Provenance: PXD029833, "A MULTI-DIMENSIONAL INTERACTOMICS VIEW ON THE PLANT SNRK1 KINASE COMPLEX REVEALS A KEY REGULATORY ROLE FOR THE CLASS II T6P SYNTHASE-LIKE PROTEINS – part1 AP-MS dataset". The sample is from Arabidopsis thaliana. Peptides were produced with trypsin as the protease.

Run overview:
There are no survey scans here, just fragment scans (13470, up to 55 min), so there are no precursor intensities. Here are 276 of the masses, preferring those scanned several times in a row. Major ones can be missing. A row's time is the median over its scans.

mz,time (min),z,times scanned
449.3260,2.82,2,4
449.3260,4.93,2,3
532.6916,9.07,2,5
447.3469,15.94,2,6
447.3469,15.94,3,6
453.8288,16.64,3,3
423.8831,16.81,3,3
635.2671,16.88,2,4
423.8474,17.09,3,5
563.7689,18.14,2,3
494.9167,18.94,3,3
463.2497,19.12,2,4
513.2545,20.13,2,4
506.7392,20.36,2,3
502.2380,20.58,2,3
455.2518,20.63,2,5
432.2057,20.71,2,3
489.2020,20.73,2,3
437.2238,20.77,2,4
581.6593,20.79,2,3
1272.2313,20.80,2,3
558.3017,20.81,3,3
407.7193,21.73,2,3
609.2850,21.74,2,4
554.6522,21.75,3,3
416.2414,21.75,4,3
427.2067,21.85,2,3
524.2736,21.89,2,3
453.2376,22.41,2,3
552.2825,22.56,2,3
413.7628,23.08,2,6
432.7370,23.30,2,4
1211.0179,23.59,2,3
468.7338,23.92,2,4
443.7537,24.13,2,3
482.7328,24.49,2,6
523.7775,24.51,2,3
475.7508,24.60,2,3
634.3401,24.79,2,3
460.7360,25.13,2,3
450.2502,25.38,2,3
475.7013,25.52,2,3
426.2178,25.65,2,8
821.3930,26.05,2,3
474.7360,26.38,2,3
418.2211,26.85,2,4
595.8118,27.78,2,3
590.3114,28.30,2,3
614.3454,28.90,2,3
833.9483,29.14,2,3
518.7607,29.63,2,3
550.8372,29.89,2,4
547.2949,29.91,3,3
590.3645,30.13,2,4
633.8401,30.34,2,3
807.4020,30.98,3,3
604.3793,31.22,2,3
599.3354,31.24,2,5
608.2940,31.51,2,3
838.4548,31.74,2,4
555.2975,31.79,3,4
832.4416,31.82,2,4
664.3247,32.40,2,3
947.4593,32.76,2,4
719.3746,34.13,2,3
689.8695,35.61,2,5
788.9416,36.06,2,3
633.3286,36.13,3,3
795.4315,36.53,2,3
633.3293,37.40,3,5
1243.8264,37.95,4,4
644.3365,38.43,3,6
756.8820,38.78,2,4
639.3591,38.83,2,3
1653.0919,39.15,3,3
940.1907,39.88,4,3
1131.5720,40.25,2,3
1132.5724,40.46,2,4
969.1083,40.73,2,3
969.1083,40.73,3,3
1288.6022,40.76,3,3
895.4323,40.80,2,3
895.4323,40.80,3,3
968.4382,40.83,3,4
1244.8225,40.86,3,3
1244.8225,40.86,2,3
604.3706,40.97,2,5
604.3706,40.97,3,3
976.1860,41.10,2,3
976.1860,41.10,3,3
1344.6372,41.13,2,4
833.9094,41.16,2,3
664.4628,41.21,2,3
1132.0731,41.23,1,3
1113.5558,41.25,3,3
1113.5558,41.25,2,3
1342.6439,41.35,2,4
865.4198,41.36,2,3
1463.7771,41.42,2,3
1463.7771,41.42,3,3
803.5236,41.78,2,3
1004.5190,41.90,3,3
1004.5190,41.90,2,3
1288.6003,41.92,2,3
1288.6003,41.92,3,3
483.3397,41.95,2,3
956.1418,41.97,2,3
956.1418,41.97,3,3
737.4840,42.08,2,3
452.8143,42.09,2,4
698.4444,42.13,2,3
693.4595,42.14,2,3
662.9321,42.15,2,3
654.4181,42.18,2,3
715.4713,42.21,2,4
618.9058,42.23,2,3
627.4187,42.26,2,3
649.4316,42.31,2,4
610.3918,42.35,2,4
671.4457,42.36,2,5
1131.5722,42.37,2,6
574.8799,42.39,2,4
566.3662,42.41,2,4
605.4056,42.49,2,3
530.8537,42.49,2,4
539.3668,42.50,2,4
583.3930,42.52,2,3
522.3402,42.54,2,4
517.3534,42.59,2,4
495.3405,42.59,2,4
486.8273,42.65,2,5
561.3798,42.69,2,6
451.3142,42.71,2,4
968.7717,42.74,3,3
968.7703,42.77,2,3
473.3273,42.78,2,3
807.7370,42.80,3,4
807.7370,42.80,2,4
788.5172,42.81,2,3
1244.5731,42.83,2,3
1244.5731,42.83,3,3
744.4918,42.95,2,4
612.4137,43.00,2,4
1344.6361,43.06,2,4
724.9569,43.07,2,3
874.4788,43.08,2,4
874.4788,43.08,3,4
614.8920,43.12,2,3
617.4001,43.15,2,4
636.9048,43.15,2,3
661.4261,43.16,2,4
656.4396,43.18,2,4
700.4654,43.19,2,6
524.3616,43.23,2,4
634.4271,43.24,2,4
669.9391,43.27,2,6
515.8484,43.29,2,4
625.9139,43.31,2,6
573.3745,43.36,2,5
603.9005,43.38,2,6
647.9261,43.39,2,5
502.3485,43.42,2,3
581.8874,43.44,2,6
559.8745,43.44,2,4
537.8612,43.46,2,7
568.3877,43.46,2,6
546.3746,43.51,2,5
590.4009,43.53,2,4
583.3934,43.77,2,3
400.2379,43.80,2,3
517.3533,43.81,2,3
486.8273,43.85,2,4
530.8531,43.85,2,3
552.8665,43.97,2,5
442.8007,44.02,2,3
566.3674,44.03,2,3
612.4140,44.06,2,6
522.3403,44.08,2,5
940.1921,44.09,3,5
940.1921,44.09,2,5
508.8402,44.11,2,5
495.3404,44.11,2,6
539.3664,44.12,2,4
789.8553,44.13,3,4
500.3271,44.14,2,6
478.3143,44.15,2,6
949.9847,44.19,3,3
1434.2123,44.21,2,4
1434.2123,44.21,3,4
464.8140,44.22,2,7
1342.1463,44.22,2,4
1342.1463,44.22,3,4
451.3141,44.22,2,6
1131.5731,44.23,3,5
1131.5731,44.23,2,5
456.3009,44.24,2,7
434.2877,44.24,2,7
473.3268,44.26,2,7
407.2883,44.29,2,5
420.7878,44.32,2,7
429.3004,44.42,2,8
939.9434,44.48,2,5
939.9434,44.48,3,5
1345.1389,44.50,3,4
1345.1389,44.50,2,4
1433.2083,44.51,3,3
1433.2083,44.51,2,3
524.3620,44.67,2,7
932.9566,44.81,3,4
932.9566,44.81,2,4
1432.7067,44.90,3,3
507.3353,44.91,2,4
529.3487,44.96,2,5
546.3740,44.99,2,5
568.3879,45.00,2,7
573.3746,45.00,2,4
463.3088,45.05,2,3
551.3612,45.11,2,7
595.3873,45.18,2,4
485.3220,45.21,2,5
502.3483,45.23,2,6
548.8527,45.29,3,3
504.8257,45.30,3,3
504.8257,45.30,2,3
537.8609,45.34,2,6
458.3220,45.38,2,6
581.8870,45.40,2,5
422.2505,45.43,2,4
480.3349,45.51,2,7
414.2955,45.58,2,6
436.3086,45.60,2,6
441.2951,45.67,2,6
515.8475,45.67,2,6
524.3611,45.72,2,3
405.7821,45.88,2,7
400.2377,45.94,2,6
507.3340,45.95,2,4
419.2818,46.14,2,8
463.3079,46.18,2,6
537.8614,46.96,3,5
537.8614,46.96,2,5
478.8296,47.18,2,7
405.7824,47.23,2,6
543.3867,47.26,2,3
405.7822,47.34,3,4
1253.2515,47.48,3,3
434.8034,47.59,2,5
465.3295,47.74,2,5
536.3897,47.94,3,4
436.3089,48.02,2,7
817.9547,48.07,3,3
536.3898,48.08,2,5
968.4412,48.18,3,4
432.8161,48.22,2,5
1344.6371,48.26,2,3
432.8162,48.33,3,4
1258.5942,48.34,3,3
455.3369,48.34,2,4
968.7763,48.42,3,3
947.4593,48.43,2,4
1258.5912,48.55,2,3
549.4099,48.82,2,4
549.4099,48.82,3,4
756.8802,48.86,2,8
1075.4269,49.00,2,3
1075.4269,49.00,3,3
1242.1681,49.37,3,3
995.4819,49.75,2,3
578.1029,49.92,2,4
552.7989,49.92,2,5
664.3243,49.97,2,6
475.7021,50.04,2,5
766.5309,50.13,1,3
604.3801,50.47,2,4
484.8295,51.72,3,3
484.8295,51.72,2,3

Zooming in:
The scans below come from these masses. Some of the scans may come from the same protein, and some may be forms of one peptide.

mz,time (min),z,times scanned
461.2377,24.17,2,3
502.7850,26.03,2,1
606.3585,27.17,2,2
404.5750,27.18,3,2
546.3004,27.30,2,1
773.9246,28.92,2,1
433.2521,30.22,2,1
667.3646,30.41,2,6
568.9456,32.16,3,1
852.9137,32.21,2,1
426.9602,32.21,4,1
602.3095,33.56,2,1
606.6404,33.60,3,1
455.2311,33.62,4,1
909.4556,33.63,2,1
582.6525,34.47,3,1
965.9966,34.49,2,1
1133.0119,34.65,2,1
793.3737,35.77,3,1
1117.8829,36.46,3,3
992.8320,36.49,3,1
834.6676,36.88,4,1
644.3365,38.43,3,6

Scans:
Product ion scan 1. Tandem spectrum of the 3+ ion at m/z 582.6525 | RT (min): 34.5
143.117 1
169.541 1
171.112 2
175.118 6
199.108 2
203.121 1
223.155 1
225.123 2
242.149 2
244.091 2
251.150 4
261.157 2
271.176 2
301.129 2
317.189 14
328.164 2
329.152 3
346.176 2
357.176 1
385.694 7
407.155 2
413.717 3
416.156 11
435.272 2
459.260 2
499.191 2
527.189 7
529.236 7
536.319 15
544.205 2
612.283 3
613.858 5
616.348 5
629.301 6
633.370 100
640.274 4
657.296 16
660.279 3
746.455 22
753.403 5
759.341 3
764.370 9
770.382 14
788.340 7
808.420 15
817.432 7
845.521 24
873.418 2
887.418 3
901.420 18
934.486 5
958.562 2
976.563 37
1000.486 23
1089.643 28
Interpreted peaks:
171.112	int. PT-CO
175.118	y1+
199.108	int. PT
223.155	int. HL-CO
225.123	b2-NH3+
242.149	b2+
244.091	int. QD
251.150	int. HL
261.157	int. FL
271.176	y2-NH3+
301.129	int. YH
317.189	y5++
328.164	int. PTF-H2O
329.152	b5++
346.176	int. PTF
357.176	b3+
385.694	b6++
407.155	int. QDY
416.156	int. DYH
435.272	y3+
459.260	int. LPTF
529.236	int. DYHL
536.319	y4+
613.858	y10++
616.348	y5-NH3+
629.301	a5+
633.370	y5+
640.274	b5-NH3+
657.296	b5+
746.455	y6+
770.382	b6+
808.420	y13-NH3++
845.521	y7+
901.420	b7+
976.563	y8+
1000.486	b8+
1089.643	y9+
Candidates:
1. IQDYHLMVLPTFLR (confidence 99%)
Protein: Probable alpha,alpha-trehalose-phosphate synthase [UDP-forming] 8 (TPS8, Q0WUI9)

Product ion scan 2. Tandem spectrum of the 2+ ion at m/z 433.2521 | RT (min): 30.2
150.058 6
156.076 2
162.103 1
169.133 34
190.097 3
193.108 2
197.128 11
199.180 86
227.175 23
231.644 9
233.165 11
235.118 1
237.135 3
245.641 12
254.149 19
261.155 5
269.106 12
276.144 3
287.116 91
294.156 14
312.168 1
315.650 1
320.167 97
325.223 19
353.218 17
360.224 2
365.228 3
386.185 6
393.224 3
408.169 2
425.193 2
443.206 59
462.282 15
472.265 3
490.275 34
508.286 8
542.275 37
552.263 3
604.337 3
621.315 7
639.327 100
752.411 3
Interpreted peaks:
150.058	y1+
169.133	int. PV-CO
197.128	int. PV
199.180	a2+
227.175	b2+
237.135	int. VH
254.149	int. PVG
269.106	y2-H2O+
287.116	y2+
294.156	int. GVH
320.167	y6++
353.218	int. PVGV
386.185	y3+
393.224	int. VGVH
425.193	y4-H2O+
443.206	y4+
490.275	int. PVGVH
542.275	y5+
639.327	y6+
752.411	y7+
Candidates:
1. ILPVGVHM (confidence 99%)
Protein: Probable alpha,alpha-trehalose-phosphate synthase [UDP-forming] 8 (TPS8, Q0WUI9)

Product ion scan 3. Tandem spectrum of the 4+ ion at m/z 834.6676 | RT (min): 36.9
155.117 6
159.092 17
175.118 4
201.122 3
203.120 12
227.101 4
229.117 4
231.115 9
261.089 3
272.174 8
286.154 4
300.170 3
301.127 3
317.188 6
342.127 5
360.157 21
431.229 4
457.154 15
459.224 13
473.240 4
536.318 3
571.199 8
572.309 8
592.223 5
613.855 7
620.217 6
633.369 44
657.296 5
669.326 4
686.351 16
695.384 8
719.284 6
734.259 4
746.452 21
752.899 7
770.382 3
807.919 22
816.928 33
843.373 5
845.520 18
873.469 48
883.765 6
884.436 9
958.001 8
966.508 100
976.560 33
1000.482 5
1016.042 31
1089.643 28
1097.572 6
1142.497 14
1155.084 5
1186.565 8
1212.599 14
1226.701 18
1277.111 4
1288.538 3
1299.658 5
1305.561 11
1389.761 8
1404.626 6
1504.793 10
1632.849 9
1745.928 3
Relative to scan 1, this peptide measures about 1589.71 Da heavier. Shared peaks include scan 1's y4+, y5+, y5++, y6+, y7+, y8+, y9+ and y10++.
Interpreted peaks:
159.092	W immonium
175.118	y1+
201.122	int. EV-CO
203.120	a2+
227.101	int. PE
229.117	int. EV
231.115	b2+
261.089	int. ME
272.174	int. WI-CO
286.154	int. VW
300.170	int. WI
301.127	int. YH
317.188	y5++
342.127	int. PED
360.157	b3+
431.229	a4+
457.154	int. PEDD
459.224	b4+
473.240	int. MEVI
536.318	y4+
572.309	b5+
613.855	y10++
620.217	int. PEDDY
633.369	y5+
669.326	b6-NH3+
686.351	b6+
695.384	y11++
719.284	int. PEDDYV
746.452	y6+
752.899	y12++
807.919	y13-H2O++
816.928	y13++
845.520	y7+
873.469	y14++
958.001	y15-NH3++
966.508	y15++
976.560	y8+
1016.042	y16++
1089.643	y9+
1097.572	y17++
1142.497	b10+
1155.084	y18++
1212.599	y19++
1226.701	y10+
1277.111	y20++
1288.538	b11-NH3+
1305.561	b11+
1389.761	y11+
1404.626	b12+
1504.793	y12+
1632.849	y13+
1745.928	y14+
Candidates:
1. VMEVINPEDDYVWIQDYHLMVLPTFLR (confidence 99%)
Protein: Probable alpha,alpha-trehalose-phosphate synthase [UDP-forming] 8 (TPS8, Q0WUI9)

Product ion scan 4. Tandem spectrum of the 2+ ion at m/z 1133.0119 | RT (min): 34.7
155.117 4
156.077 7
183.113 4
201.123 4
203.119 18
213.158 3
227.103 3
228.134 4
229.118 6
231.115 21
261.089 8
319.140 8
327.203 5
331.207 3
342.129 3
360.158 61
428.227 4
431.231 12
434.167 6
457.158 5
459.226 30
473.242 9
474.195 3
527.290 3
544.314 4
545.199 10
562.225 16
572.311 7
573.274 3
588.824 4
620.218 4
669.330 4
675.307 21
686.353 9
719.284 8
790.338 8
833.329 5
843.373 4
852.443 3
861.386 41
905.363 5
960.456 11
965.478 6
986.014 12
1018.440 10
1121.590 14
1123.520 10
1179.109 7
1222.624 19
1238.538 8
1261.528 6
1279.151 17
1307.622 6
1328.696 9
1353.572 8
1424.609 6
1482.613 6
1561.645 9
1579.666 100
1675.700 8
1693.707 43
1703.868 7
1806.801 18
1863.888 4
Relative to scan 3, this peptide measures about 1070.63 Da lighter. The peaks in common include that scan's b2+, b3+, b4+, b5+ and b6+. Moved by the same mass: that scan's y12+ to 434.167 (y3+ here), y13+ to 562.225 (y4+ here), y14+ to 675.307 (y5+ here).
Interpreted peaks:
156.077	y1+
201.123	int. EV-CO
203.119	a2+
213.158	int. VI
227.103	int. PE
228.134	int. IN
229.118	int. EV
231.115	b2+
261.089	int. ME
319.140	y2+
327.203	int. VIN
342.129	int. PED
360.158	b3+
428.227	int. WIQ
431.231	a4+
434.167	y3+
457.158	int. PEDD
459.226	b4+
473.242	int. MEVI
544.314	a5+
545.199	y4-NH3+
562.225	y4+
572.311	b5+
620.218	int. PEDDY
669.330	b6-NH3+
675.307	y5+
686.353	b6+
719.284	int. PEDDYV
790.338	y12++
843.373	y6-H2O+
861.386	y6+
960.456	y7+
1123.520	y8+
1238.538	y9+
1353.572	y10+
1482.613	y11+
1561.645	y12-H2O+
1579.666	y12+
1675.700	y13-H2O+
1693.707	y13+
1806.801	y14+
Candidates:
1. VMEVINPEDDYVWIQDYH (confidence 99%)
Protein: Probable alpha,alpha-trehalose-phosphate synthase [UDP-forming] 8 (TPS8, Q0WUI9)

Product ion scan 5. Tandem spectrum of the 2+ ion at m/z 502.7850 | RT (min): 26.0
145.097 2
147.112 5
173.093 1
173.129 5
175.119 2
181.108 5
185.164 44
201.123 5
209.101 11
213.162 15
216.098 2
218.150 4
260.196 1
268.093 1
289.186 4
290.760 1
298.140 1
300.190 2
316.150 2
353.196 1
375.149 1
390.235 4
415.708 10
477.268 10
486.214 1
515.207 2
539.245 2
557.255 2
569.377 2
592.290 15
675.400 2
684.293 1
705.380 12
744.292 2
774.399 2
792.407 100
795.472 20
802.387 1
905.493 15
Interpreted peaks:
145.097	int. TA-CO
147.112	y1+
173.093	int. TA
185.164	a2+
201.123	y2-NH3+
213.162	b2+
218.150	y2+
289.186	y3+
298.140	int. SLD-H2O
300.190	b3+
316.150	int. SLD
353.196	y7++
375.149	int. DSTA
390.235	y4+
477.268	y5+
592.290	y6+
705.380	y7+
774.399	y8-H2O+
792.407	y8+
905.493	y9+
Candidates:
1. VLSLDSTAAK (confidence 99%)
Protein: Probable alpha,alpha-trehalose-phosphate synthase [UDP-forming] 8 (TPS8, Q0WUI9)

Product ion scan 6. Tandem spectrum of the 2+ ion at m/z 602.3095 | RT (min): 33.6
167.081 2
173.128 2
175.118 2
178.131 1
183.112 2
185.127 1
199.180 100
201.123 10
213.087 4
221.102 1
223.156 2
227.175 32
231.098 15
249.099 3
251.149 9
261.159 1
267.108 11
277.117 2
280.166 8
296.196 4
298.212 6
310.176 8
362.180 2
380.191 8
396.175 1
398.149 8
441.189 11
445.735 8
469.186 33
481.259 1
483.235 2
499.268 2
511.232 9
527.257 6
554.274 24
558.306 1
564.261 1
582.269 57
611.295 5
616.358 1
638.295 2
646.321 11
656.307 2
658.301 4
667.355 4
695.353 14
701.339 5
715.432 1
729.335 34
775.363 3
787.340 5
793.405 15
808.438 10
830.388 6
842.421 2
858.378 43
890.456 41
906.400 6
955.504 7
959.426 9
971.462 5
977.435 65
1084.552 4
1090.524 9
Interpreted peaks:
185.127	int. IA
199.180	a2+
223.156	int. HL-CO
227.175	b2+
231.098	y2-H2O+
249.099	int. EH-H2O
251.149	int. HL
261.159	int. LF
267.108	int. EH
277.117	int. FE
298.212	b3+
362.180	int. EHL-H2O
380.191	int. EHL
396.175	y3+
398.149	int. MEH
469.186	int. AMEH
511.232	int. MEHL
527.257	int. EHLF
646.321	y5+
667.355	a6+
695.353	b6+
775.363	y6+
808.438	b7+
906.400	y7+
955.504	b8+
959.426	y8-H2O+
977.435	y8+
1084.552	b9+
1090.524	y9+
Candidates:
1. LIAMEHLFET (confidence 99%)
Protein: Probable alpha,alpha-trehalose-phosphate synthase [UDP-forming] 8 (TPS8, Q0WUI9)

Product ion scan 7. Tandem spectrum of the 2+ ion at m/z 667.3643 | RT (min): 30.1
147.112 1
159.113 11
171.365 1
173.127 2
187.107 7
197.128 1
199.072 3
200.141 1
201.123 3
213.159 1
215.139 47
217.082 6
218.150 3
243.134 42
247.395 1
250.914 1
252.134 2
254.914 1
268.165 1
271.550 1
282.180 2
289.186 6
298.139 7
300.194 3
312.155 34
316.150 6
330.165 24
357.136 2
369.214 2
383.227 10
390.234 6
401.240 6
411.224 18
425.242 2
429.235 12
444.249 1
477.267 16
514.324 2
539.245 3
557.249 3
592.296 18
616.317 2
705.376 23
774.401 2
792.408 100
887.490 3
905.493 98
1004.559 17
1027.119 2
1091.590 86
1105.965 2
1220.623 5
Against scan 5, this peptide measures about 329.16 Da heavier. Shared peaks include that scan's y2+, y3+, y4+, y5+, y6+, y7+, y8+ and y9+.
Interpreted peaks:
147.112	y1+
159.113	int. SV-CO
187.107	int. SV
199.072	int. ES-H2O
200.141	y2-H2O+
201.123	y2-NH3+
213.159	int. VL
215.139	a2+
217.082	int. ES
218.150	y2+
243.134	b2+
289.186	y3+
298.139	int. ESV-H2O
312.155	b3-H2O+
316.150	int. ESV
330.165	b3+
390.234	y4+
401.240	a4+
411.224	b4-H2O+
429.235	b4+
444.249	y9-H2O++
477.267	y5+
592.296	y6+
705.376	y7+
774.401	y8-H2O+
792.408	y8+
887.490	y9-H2O+
905.493	y9+
1004.559	y10+
1091.590	y11+
1220.623	y12+
Candidates:
1. LESVLSLDSTAAK (confidence 99%)
Protein: Probable alpha,alpha-trehalose-phosphate synthase [UDP-forming] 8 (TPS8, Q0WUI9)

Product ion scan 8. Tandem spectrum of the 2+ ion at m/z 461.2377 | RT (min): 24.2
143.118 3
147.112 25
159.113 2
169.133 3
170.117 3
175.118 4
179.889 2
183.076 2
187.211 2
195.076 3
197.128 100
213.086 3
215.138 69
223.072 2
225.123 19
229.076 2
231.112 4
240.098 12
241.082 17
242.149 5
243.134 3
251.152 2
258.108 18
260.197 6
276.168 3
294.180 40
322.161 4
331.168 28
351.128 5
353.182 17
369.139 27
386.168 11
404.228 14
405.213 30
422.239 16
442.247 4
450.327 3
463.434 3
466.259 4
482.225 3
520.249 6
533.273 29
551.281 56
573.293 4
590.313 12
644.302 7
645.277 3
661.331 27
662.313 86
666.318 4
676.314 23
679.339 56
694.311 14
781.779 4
Interpreted peaks:
147.112	y1+
215.138	a2+
225.123	b2-H2O+
240.098	int. QE-H2O
242.149	int. IQ
243.134	b2+
258.108	int. QE
276.168	y2-H2O+
294.180	y2+
331.168	y5-H2O++
353.182	b3-H2O+
386.168	int. QEQ
404.228	y3-H2O+
405.213	y3-NH3+
422.239	y3+
482.225	b4-H2O+
533.273	y4-H2O+
551.281	y4+
661.331	y5-H2O+
662.313	y5-NH3+
679.339	y5+
Candidates:
1. EIQEQFK (confidence 98%)
Protein: Probable alpha,alpha-trehalose-phosphate synthase [UDP-forming] 8 (TPS8, Q0WUI9) (or a close relative)

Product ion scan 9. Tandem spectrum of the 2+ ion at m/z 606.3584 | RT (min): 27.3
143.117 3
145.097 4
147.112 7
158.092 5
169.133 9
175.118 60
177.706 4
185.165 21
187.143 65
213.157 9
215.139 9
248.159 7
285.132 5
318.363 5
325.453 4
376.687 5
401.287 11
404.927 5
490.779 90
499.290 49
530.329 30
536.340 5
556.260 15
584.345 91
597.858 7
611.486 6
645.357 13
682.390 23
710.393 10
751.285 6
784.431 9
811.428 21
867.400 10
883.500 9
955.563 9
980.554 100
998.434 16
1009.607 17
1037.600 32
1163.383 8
Interpreted peaks:
158.092	y1-NH3+
175.118	y1+
187.143	a2+
215.139	b2+
401.287	y3+
490.779	y8-NH3++
499.290	y8++
530.329	y4+
645.357	y5+
682.390	b6+
784.431	y6-NH3+
811.428	b7+
883.500	y7-NH3+
980.554	y8-NH3+
1009.607	a9+
1037.600	b9+
Candidates:
1. TLPVRDEILR (confidence 98%)
Protein: Probable alpha,alpha-trehalose-phosphate synthase [UDP-forming] 8 (TPS8, Q0WUI9)

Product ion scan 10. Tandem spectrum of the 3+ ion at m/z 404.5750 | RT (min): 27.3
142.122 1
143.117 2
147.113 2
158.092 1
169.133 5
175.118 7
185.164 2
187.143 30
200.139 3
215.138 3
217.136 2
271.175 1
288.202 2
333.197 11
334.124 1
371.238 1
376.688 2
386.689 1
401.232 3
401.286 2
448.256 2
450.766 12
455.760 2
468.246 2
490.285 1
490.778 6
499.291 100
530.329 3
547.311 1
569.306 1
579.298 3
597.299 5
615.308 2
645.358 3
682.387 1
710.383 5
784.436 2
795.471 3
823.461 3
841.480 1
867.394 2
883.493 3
The same neutral mass as scan 9, in a different charge state and at about the same time. Recurring here: that scan's b2+, b6+, y1+, y3+, y4+, y5+ and y8++.
Interpreted peaks:
158.092	y1-NH3+
175.118	y1+
187.143	a2+
215.138	b2+
271.175	y2-NH3+
288.202	y2+
333.197	y8+++
401.232	y6++
401.286	y3+
450.766	y7++
490.285	y8-H2O++
490.778	y8-NH3++
499.291	y8++
530.329	y4+
597.299	int. PVRDE
645.358	y5+
682.387	b6+
710.383	int. PVRDEI
784.436	y6-NH3+
883.493	y7-NH3+
Candidates:
1. TLPVRDEILR (confidence 99%)
Protein: Probable alpha,alpha-trehalose-phosphate synthase [UDP-forming] 8 (TPS8, Q0WUI9)

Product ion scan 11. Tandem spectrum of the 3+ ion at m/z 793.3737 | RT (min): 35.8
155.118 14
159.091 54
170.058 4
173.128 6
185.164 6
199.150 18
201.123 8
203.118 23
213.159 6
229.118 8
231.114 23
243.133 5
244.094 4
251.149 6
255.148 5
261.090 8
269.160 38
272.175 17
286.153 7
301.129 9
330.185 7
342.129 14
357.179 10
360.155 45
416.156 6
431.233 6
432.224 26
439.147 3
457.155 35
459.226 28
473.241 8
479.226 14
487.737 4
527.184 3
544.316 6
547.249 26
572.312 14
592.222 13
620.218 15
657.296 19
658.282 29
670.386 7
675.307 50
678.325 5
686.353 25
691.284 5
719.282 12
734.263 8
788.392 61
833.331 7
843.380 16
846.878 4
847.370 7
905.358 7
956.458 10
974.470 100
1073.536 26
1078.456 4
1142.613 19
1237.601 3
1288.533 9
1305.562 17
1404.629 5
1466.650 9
Relative to scan 4, the neutral mass is about 113.09 Da heavier. Recurring here: that scan's b2+, b3+, b4+, b5+ and b6+. Moved by the same mass: that scan's y1+ to 269.160 (y2+ here), y2+ to 432.224 (y3+ here), y3+ to 547.249 (y4+ here), y4+ to 675.307 (y5+ here), y5+ to 788.392 (y6+ here).
Interpreted peaks:
159.091	W immonium
185.164	int. VI-CO
201.123	int. EV-CO
203.118	a2+
213.159	int. VI
229.118	int. EV
231.114	b2+
244.094	int. QD
251.149	y2-H2O+
261.090	int. ME
269.160	y2+
286.153	int. VW
301.129	int. YH
342.129	int. PED
357.179	int. IQD
360.155	b3+
416.156	int. DYH
431.233	a4+
432.224	y3+
457.155	int. PEDD
459.226	b4+
473.241	int. MEVI
479.226	y7-NH3++
487.737	y7++
544.316	a5+
547.249	y4+
572.312	b5+
620.218	int. PEDDY
657.296	y5-H2O+
658.282	y5-NH3+
675.307	y5+
686.353	b6+
719.282	int. PEDDYV
788.392	y6+
846.878	y13++
956.458	y7-H2O+
974.470	y7+
1073.536	y8+
1288.533	b11-NH3+
1305.562	b11+
1404.629	b12+
1466.650	y11+
Candidates:
1. VMEVINPEDDYVWIQDYHL (confidence 99%)
Protein: Probable alpha,alpha-trehalose-phosphate synthase [UDP-forming] 8 (TPS8, Q0WUI9)

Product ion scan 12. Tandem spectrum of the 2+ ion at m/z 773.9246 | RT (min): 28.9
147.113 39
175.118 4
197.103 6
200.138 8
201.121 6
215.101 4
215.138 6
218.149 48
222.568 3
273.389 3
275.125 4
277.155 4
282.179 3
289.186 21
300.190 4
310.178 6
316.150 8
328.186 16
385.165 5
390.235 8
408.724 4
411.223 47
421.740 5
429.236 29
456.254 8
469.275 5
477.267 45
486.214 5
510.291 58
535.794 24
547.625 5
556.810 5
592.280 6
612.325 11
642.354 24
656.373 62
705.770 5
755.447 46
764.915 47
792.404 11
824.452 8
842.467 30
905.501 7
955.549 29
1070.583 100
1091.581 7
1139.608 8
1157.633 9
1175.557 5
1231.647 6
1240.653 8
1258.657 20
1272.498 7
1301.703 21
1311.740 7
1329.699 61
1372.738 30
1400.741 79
Against scan 7, the neutral mass is about 213.12 Da heavier. Recurring here: that scan's y1+, y2+, y3+, y4+, y5+, y8+, y9+ and y11+. Shifted by that mass: that scan's b2+ to 456.254 (b4+ here), b4+ to 642.354 (b6+ here).
Interpreted peaks:
147.113	y1+
197.103	b2-NH3+
200.138	y2-H2O+
201.121	y2-NH3+
218.149	y2+
282.179	int. SVL-H2O
289.186	y3+
300.190	int. SVL
316.150	int. ESV
390.235	y4+
421.740	b8++
429.236	int. LESV
456.254	b4+
469.275	b9-H2O++
477.267	y5+
535.794	b10++
642.354	b6+
755.447	b7+
764.915	p-H2O++
792.404	y8+
824.452	b8-H2O+
842.467	b8+
905.501	y9+
955.549	b9+
1070.583	b10+
1091.581	y11+
1139.608	b11-H2O+
1157.633	b11+
1240.653	b12-H2O+
1258.657	b12+
1301.703	a13+
1329.699	b13+
1372.738	a14+
1400.741	b14+
Candidates:
1. GRLESVLSLDSTAAK (confidence 99%)
Protein: Probable alpha,alpha-trehalose-phosphate synthase [UDP-forming] 8 (TPS8, Q0WUI9)

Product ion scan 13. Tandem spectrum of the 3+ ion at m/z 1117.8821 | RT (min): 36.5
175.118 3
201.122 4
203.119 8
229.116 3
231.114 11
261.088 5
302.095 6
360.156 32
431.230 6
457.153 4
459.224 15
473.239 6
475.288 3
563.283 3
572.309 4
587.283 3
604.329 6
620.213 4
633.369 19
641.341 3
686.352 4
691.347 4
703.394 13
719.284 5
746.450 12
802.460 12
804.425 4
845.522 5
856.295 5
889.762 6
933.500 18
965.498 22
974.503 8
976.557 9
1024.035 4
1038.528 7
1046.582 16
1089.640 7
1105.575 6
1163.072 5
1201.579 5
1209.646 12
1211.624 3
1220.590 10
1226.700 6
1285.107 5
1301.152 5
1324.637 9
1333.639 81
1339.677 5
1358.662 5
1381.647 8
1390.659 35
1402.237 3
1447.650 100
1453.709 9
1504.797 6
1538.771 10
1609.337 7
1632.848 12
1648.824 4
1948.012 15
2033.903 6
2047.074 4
Against scan 3, the neutral mass is about 15.98 Da heavier. Shared peaks include that scan's y5+, y6+, y7+, y8+, y9+, y10+, y12+ and y13+. Shifted by that mass, divided by the ion's charge: scan 3's y15++ to 974.503, y16++ to 1024.035, y17++ to 1105.575, y18++ to 1163.072, y19++ to 1220.590.
Interpreted peaks:
175.118	y1+
201.122	int. EV-CO
203.119	a2+
229.116	int. EV
231.114	b2+
261.088	int. ME
360.156	b3+
431.230	a4+
457.153	int. PEDD
459.224	b4+
473.239	int. MEVI
572.309	b5+
620.213	int. PEDDY
633.369	y5+
686.352	b6+
719.284	int. PEDDYV
746.450	y6+
845.522	y7+
965.498	y15-H2O++
974.503	y15++
976.557	y8+
1024.035	y16++
1089.640	y9+
1105.575	y17++
1163.072	y18++
1220.590	y19++
1226.700	y10+
1285.107	y20++
1324.637	y21-H2O++
1333.639	y21++
1381.647	y22-H2O++
1390.659	y22++
1504.797	y12+
1632.848	y13+
1948.012	y15+
2047.074	y16+
Candidates:
1. VMEVINPEDDYVW[Oxidation]IQDYHLMVLPTFLR (confidence 99%)
Protein: Probable alpha,alpha-trehalose-phosphate synthase [UDP-forming] 8 (TPS8, Q0WUI9)

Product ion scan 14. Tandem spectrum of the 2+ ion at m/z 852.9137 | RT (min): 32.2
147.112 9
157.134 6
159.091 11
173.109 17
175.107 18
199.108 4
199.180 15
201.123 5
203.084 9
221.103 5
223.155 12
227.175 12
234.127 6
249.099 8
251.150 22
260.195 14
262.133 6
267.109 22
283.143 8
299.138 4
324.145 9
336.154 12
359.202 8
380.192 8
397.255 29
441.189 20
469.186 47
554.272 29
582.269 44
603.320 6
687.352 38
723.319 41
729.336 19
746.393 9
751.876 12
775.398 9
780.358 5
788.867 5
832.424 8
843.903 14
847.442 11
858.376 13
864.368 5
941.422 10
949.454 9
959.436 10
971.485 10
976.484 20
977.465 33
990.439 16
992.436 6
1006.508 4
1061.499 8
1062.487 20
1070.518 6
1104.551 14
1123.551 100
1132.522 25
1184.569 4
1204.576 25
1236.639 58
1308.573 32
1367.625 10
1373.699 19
Interpreted peaks:
147.112	y1+
159.091	W immonium
203.084	b2+
223.155	int. HL-CO
249.099	int. EH-H2O
251.150	int. HL
260.195	y2+
267.109	int. EH
324.145	int. WH
380.192	int. EHL
397.255	y3+
441.189	a4+
469.186	b4+
554.272	a5+
582.269	b5+
687.352	y10++
723.319	b11++
729.336	b6+
746.393	y5+
751.876	y11++
843.903	p-H2O++
847.442	y6+
858.376	b7+
941.422	b8-H2O+
959.436	b8+
976.484	y7+
1123.551	y8+
1236.639	y9+
1308.573	b10+
1373.699	y10+
Candidates:
1. AMEHLFETYWHLK (confidence 99%)
Protein: Probable alpha,alpha-trehalose-phosphate synthase [UDP-forming] 8 (TPS8, Q0WUI9)

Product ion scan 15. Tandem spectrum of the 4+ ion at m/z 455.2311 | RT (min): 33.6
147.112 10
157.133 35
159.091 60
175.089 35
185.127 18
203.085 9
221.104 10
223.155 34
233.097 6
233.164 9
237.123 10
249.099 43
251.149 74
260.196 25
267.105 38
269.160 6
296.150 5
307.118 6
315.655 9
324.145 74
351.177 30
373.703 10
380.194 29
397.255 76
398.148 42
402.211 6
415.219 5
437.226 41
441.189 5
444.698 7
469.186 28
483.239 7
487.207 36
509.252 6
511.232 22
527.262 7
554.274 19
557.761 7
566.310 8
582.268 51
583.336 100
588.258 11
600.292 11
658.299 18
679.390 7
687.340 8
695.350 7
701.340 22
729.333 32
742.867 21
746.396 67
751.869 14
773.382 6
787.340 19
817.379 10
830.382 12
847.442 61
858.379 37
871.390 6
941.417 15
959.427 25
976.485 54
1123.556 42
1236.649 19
Against scan 14, this peptide measures about 113.08 Da heavier. The peaks in common include that scan's y2+, y3+, y5+, y6+, y7+, y8+, y9+ and y11++. Moved by the same mass: that scan's b4+ to 582.268 (b5+ here), b5+ to 695.350 (b6+ here).
Interpreted peaks:
147.112	y1+
157.133	a2+
159.091	W immonium
175.089	int. AM-CO
185.127	b2+
203.085	int. AM
223.155	int. HL-CO
251.149	int. HL
260.196	y2+
296.150	int. WH-CO
324.145	int. WH
373.703	y5++
380.194	int. EHL
397.255	y3+
398.148	int. MEH
415.219	y6-H2O++
437.226	int. WHL
469.186	int. AMEH
487.207	int. YWH
511.232	int. MEHL
527.262	int. EHLF
554.274	a5+
566.310	y4-NH3+
582.268	b5+
583.336	y4+
588.258	int. TYWH
600.292	int. YWHL
695.350	b6+
742.867	y11-H2O++
746.396	y5+
751.869	y11++
847.442	y6+
976.485	y7+
1123.556	y8+
1236.649	y9+
Candidates:
1. IAMEHLFETYWHLK (confidence 99%)
Protein: Probable alpha,alpha-trehalose-phosphate synthase [UDP-forming] 8 (TPS8, Q0WUI9)

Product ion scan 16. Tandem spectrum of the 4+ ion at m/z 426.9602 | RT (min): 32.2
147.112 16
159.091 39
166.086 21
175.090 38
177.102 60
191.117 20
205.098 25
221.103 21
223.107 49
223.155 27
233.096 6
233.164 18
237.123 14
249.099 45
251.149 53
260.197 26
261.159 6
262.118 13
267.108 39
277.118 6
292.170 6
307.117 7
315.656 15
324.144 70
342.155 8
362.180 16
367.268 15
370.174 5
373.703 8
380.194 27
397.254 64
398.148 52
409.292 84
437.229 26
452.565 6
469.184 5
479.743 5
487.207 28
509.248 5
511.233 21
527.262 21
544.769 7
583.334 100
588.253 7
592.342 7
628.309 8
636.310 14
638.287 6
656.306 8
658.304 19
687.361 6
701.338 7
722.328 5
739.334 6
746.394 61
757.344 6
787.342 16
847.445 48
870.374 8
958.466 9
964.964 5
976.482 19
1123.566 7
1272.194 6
Same neutral mass as scan 14, in a different charge state and at about the same time. Shared peaks include that scan's y1+, y2+, y3+, y5+, y6+, y7+, y8+ and y10++.
Interpreted peaks:
147.112	y1+
159.091	W immonium
175.090	a2+
260.197	y2+
292.170	y4++
362.180	int. EHL-H2O
373.703	y5++
380.194	int. EHL
397.254	y3+
398.148	int. MEH
437.229	int. WHL
469.184	b4+
479.743	y7-H2O++
487.207	int. YWH
511.233	int. MEHL
527.262	int. EHLF
583.334	y4+
588.253	int. TYWH
687.361	y10++
746.394	y5+
847.445	y6+
958.466	y7-H2O+
976.482	y7+
1123.566	y8+
Candidates:
1. AMEHLFETYWHLK (confidence 99%)
Protein: Probable alpha,alpha-trehalose-phosphate synthase [UDP-forming] 8 (TPS8, Q0WUI9)

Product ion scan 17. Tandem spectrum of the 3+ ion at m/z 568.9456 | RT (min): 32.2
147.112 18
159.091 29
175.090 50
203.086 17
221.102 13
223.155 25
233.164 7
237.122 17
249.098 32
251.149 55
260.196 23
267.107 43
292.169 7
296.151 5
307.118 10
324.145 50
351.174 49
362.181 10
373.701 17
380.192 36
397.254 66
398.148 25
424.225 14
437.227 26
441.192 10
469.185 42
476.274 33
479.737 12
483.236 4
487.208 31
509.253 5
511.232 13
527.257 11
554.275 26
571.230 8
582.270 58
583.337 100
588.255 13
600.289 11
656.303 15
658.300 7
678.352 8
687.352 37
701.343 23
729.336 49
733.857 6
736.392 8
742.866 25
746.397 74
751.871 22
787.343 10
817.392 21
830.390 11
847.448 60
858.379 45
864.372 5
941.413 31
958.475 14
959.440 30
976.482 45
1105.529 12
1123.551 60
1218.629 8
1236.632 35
The same neutral mass as scan 14, in a different charge state and at about the same time. Shared peaks include scan 14's y3+, y5+, y6+, y7+, y8+, y9+, y10++ and y11++.
Interpreted peaks:
147.112	y1+
159.091	W immonium
175.090	a2+
203.086	b2+
223.155	int. HL-CO
249.098	int. EH-H2O
251.149	int. HL
260.196	y2+
267.107	int. EH
292.169	y4++
296.151	int. WH-CO
324.145	int. WH
362.181	int. EHL-H2O
373.701	y5++
380.192	int. EHL
397.254	y3+
398.148	int. MEH
424.225	y6++
437.227	int. WHL
441.192	a4+
469.185	b4+
479.737	y7-H2O++
487.208	int. YWH
511.232	int. MEHL
527.257	int. EHLF
554.275	a5+
582.270	b5+
583.337	y4+
588.255	int. TYWH
600.289	int. YWHL
678.352	y10-H2O++
687.352	y10++
701.343	a6+
729.336	b6+
742.866	y11-H2O++
746.397	y5+
751.871	y11++
817.392	y12++
847.448	y6+
858.379	b7+
941.413	b8-H2O+
958.475	y7-H2O+
959.440	b8+
976.482	y7+
1105.529	y8-H2O+
1123.551	y8+
1218.629	y9-H2O+
1236.632	y9+
Candidates:
1. AMEHLFETYWHLK (confidence 99%)
Protein: Probable alpha,alpha-trehalose-phosphate synthase [UDP-forming] 8 (TPS8, Q0WUI9)

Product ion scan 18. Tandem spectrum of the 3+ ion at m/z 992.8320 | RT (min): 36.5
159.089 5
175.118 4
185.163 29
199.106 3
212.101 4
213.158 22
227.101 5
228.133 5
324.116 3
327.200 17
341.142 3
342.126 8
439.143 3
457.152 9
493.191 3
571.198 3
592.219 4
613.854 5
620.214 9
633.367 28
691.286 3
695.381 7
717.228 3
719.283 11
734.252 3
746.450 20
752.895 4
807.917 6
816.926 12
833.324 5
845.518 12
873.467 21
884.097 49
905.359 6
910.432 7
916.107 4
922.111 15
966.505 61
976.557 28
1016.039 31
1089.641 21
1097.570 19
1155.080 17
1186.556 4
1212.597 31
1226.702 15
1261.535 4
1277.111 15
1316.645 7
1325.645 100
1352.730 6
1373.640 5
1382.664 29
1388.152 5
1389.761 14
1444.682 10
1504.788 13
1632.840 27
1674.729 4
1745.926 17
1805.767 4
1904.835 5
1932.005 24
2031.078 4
Against scan 3, this peptide measures about 359.17 Da lighter. Shared peaks include that scan's y14+, y14++, y15++, y16++, y17++, y18++, y19++ and y20++.
Interpreted peaks:
159.089	W immonium
175.118	y1+
185.163	a2+
199.106	int. PT
212.101	int. NP
213.158	b2+
227.101	int. PE
228.133	int. IN
324.116	int. PED-H2O
327.200	b3+
341.142	int. NPE
342.126	int. PED
457.152	int. PEDD
493.191	int. DDYV
613.854	y10++
620.214	int. PEDDY
633.367	y5+
695.381	y11++
719.283	int. PEDDYV
746.450	y6+
752.895	y12++
807.917	y13-H2O++
816.926	y13++
845.518	y7+
873.467	y14++
884.097	y21+++
922.111	y22+++
966.505	y15++
976.557	y8+
1016.039	y16++
1089.641	y9+
1097.570	y17++
1155.080	y18++
1212.597	y19++
1226.702	y10+
1277.111	y20++
1316.645	y21-H2O++
1325.645	y21++
1382.664	y22++
1389.761	y11+
1504.788	y12+
1632.840	y13+
1745.926	y14+
1932.005	y15+
2031.078	y16+
Candidates:
1. VINPEDDYVWIQDYHLMVLPTFLR (confidence 99%)
Protein: Probable alpha,alpha-trehalose-phosphate synthase [UDP-forming] 8 (TPS8, Q0WUI9)

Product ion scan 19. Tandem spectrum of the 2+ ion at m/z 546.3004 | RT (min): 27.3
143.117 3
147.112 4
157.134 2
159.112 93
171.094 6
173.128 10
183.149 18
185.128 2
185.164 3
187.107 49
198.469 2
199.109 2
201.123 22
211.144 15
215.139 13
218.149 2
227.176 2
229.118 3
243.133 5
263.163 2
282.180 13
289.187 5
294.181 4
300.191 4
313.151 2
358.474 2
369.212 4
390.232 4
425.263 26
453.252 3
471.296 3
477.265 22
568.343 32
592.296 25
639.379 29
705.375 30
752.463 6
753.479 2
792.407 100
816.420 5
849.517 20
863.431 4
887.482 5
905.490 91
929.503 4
Compared with scan 5, this peptide measures about 87.03 Da heavier. Recurring here: that scan's y2+, y3+, y4+, y5+, y6+, y7+, y8+ and y9+. Moved by the same mass: scan 5's b2+ to 300.191 (b3+ here).
Interpreted peaks:
147.112	y1+
159.112	a2+
187.107	b2+
201.123	y2-NH3+
218.149	y2+
229.118	int. LD
282.180	b3-H2O+
289.187	y3+
300.191	b3+
369.212	b4-H2O+
390.232	y4+
453.252	y9++
477.265	y5+
592.296	y6+
705.375	y7+
792.407	y8+
887.482	y9-H2O+
905.490	y9+
Candidates:
1. SVLSLDSTAAK (confidence 99%)
Protein: Probable alpha,alpha-trehalose-phosphate synthase [UDP-forming] 8 (TPS8, Q0WUI9)

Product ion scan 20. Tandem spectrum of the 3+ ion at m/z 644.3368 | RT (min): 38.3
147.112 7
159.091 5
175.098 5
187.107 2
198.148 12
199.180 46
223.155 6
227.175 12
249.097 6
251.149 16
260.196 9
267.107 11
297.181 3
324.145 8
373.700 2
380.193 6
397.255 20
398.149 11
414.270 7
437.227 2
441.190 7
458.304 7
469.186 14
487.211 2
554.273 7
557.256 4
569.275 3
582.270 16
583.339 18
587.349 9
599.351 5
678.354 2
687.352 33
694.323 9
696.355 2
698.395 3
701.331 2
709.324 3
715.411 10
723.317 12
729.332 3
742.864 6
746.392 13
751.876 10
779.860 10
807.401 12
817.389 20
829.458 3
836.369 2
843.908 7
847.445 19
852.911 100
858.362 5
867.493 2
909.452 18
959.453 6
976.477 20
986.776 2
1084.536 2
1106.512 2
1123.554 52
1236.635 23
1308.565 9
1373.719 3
Against scan 15, the neutral mass is about 113.09 Da heavier. Shared peaks include scan 15's y4+, y5+, y5++, y6+, y7+, y8+, y9+ and y11++.
Interpreted peaks:
147.112	y1+
159.091	W immonium
199.180	a2+
223.155	int. HL-CO
227.175	b2+
249.097	int. EH-H2O
251.149	int. HL
260.196	y2+
267.107	int. EH
324.145	int. WH
373.700	y5++
380.193	int. EHL
397.255	y3+
398.149	int. MEH
437.227	int. WHL
469.186	int. AMEH
487.211	int. YWH
583.339	y4+
678.354	y10-H2O++
687.352	y10++
742.864	y11-H2O++
746.392	y5+
751.876	y11++
817.389	y12++
843.908	y13-H2O++
847.445	y6+
852.911	y13++
909.452	y14++
959.453	y7-NH3+
976.477	y7+
1084.536	b9+
1123.554	y8+
1236.635	y9+
Candidates:
1. LIAMEHLFETYWHLK (confidence 99%)
Protein: Probable alpha,alpha-trehalose-phosphate synthase [UDP-forming] 8 (TPS8, Q0WUI9)

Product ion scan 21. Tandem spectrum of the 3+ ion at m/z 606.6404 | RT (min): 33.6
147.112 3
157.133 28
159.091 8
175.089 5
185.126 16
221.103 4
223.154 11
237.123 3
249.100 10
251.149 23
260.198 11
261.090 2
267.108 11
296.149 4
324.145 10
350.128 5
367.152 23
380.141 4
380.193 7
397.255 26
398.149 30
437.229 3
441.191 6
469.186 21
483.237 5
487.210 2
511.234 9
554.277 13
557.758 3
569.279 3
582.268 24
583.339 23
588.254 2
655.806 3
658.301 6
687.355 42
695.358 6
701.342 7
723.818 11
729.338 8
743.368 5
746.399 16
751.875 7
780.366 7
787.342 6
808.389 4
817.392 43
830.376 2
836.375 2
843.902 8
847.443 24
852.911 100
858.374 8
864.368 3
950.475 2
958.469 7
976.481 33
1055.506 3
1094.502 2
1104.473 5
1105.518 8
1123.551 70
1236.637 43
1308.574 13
The same neutral mass as scan 15, in a different charge state and at about the same time. Shared peaks include scan 15's y3+, y4+, y5+, y6+, y7+, y8+, y9+ and y11++.
Interpreted peaks:
147.112	y1+
157.133	a2+
159.091	W immonium
185.126	b2+
223.154	int. HL-CO
251.149	int. HL
260.198	y2+
261.090	int. ME
267.108	int. EH
296.149	int. WH-CO
324.145	int. WH
380.193	int. EHL
397.255	y3+
398.149	int. MEH
437.229	int. WHL
469.186	int. AMEH
487.210	int. YWH
511.234	int. MEHL
554.277	a5+
582.268	b5+
583.339	y4+
588.254	int. TYWH
687.355	y10++
695.358	b6+
743.368	y11-NH3++
746.399	y5+
751.875	y11++
808.389	y12-H2O++
817.392	y12++
843.902	y13-H2O++
847.443	y6+
852.911	y13++
958.469	y7-H2O+
976.481	y7+
1123.551	y8+
1236.637	y9+
Candidates:
1. IAMEHLFETYWHLK (confidence 99%)
Protein: Probable alpha,alpha-trehalose-phosphate synthase [UDP-forming] 8 (TPS8, Q0WUI9)

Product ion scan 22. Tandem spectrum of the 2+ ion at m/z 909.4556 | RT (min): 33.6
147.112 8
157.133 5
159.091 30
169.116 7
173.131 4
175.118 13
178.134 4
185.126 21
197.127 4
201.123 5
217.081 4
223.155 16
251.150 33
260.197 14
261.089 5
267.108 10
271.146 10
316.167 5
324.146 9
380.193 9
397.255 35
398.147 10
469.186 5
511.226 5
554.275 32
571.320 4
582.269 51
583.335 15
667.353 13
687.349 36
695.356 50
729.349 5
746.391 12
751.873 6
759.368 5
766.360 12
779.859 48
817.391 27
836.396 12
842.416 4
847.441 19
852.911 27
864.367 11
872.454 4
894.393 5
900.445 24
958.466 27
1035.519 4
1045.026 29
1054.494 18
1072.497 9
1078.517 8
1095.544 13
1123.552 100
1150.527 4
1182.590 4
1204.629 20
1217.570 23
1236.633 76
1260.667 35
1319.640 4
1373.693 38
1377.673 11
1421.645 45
Same neutral mass as scan 15, in a different charge state and at about the same time. Shared peaks include scan 15's y2+, y3+, y4+, y5+, y6+, y8+, y9+ and y11++.
Interpreted peaks:
147.112	y1+
157.133	a2+
159.091	W immonium
185.126	b2+
223.155	int. HL-CO
251.150	int. HL
260.197	y2+
261.089	int. ME
267.108	int. EH
316.167	b3+
324.146	int. WH
380.193	int. EHL
397.255	y3+
398.147	int. MEH
469.186	int. AMEH
554.275	a5+
582.269	b5+
583.335	y4+
667.353	a6+
687.349	y10++
695.356	b6+
746.391	y5+
751.873	y11++
779.859	b12++
817.391	y12++
836.396	b13++
842.416	b7+
847.441	y6+
852.911	y13++
900.445	p-H2O++
958.466	y7-H2O+
1054.494	b9-H2O+
1072.497	b9+
1123.552	y8+
1217.570	b10-H2O+
1236.633	y9+
1373.693	y10+
1421.645	b11+
Candidates:
1. IAMEHLFETYWHLK (confidence 99%)
Protein: Probable alpha,alpha-trehalose-phosphate synthase [UDP-forming] 8 (TPS8, Q0WUI9)

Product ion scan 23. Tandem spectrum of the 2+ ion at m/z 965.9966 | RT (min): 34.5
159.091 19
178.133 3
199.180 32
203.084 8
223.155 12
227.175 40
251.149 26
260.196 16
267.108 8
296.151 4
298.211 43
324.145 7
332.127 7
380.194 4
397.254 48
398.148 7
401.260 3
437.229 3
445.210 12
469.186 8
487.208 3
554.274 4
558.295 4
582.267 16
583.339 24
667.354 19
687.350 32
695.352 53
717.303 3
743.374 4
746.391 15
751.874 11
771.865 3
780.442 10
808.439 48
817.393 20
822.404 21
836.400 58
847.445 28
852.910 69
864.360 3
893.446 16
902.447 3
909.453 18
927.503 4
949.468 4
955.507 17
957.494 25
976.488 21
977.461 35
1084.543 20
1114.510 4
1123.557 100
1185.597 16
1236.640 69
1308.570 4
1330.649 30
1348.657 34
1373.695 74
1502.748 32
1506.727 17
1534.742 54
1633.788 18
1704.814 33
Same neutral mass as scan 20, in a different charge state, but 4 min earlier. Recurring here: that scan's y7+, y8+, y9+, y10++, y11++, y12++, y13++ and y14++.
Interpreted peaks:
159.091	W immonium
199.180	a2+
203.084	int. AM
223.155	int. HL-CO
227.175	b2+
251.149	int. HL
260.196	y2+
267.108	int. EH
296.151	int. WH-CO
298.211	b3+
324.145	int. WH
332.127	int. AME
380.194	int. EHL
397.254	y3+
398.148	int. MEH
437.229	int. WHL
445.210	int. IAME
469.186	int. AMEH
487.208	int. YWH
558.295	b5+
583.339	y4+
667.354	a6+
687.350	y10++
695.352	b6+
746.391	y5+
751.874	y11++
780.442	a7+
808.439	b7+
817.393	y12++
836.400	b13++
847.445	y6+
852.910	y13++
909.453	y14++
955.507	b8+
976.488	y7+
1084.543	b9+
1123.557	y8+
1185.597	b10+
1236.640	y9+
1330.649	b11-H2O+
1348.657	b11+
1373.695	y10+
1502.748	y11+
1534.742	b12+
1633.788	y12+
1704.814	y13+
Candidates:
1. LIAMEHLFETYWHLK (confidence 99%)
Protein: Probable alpha,alpha-trehalose-phosphate synthase [UDP-forming] 8 (TPS8, Q0WUI9)

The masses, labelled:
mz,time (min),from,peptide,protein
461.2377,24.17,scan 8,EIQEQFK,TPS8 (or a close relative)
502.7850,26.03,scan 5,VLSLDSTAAK,TPS8
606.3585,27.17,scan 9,TLPVRDEILR,TPS8
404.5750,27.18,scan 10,TLPVRDEILR,TPS8
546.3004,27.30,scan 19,SVLSLDSTAAK,TPS8
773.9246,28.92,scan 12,GRLESVLSLDSTAAK,TPS8
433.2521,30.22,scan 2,ILPVGVHM,TPS8
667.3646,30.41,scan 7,LESVLSLDSTAAK,TPS8
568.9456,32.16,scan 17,AMEHLFETYWHLK,TPS8
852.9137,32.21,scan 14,AMEHLFETYWHLK,TPS8
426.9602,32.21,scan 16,AMEHLFETYWHLK,TPS8
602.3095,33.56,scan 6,LIAMEHLFET,TPS8
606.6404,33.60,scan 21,IAMEHLFETYWHLK,TPS8
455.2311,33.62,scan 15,IAMEHLFETYWHLK,TPS8
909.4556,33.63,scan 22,IAMEHLFETYWHLK,TPS8
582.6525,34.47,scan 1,IQDYHLMVLPTFLR,TPS8
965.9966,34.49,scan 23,LIAMEHLFETYWHLK,TPS8
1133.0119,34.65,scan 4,VMEVINPEDDYVWIQDYH,TPS8
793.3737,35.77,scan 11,VMEVINPEDDYVWIQDYHL,TPS8
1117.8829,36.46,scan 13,VMEVINPEDDYVW[Oxidation]IQDYHLMVLPTFLR,TPS8
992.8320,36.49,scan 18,VINPEDDYVWIQDYHLMVLPTFLR,TPS8
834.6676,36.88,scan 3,VMEVINPEDDYVWIQDYHLMVLPTFLR,TPS8
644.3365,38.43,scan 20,LIAMEHLFETYWHLK,TPS8

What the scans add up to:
- Scans 1, 2, 3, 4, 5, 6, 7, 8, 9, 10, 11, 12, 13, 14, 15, 16, 17, 18, 19, 20, 21, 22 and 23: 16 peptides of Probable alpha,alpha-trehalose-phosphate synthase [UDP-forming] 8 (TPS8, Q0WUI9). These scans cover residues 189-215, 239-248, 299-321, 324-330 and 351-365 of its 856 residues. 1 of the peptides could also come from a close relative.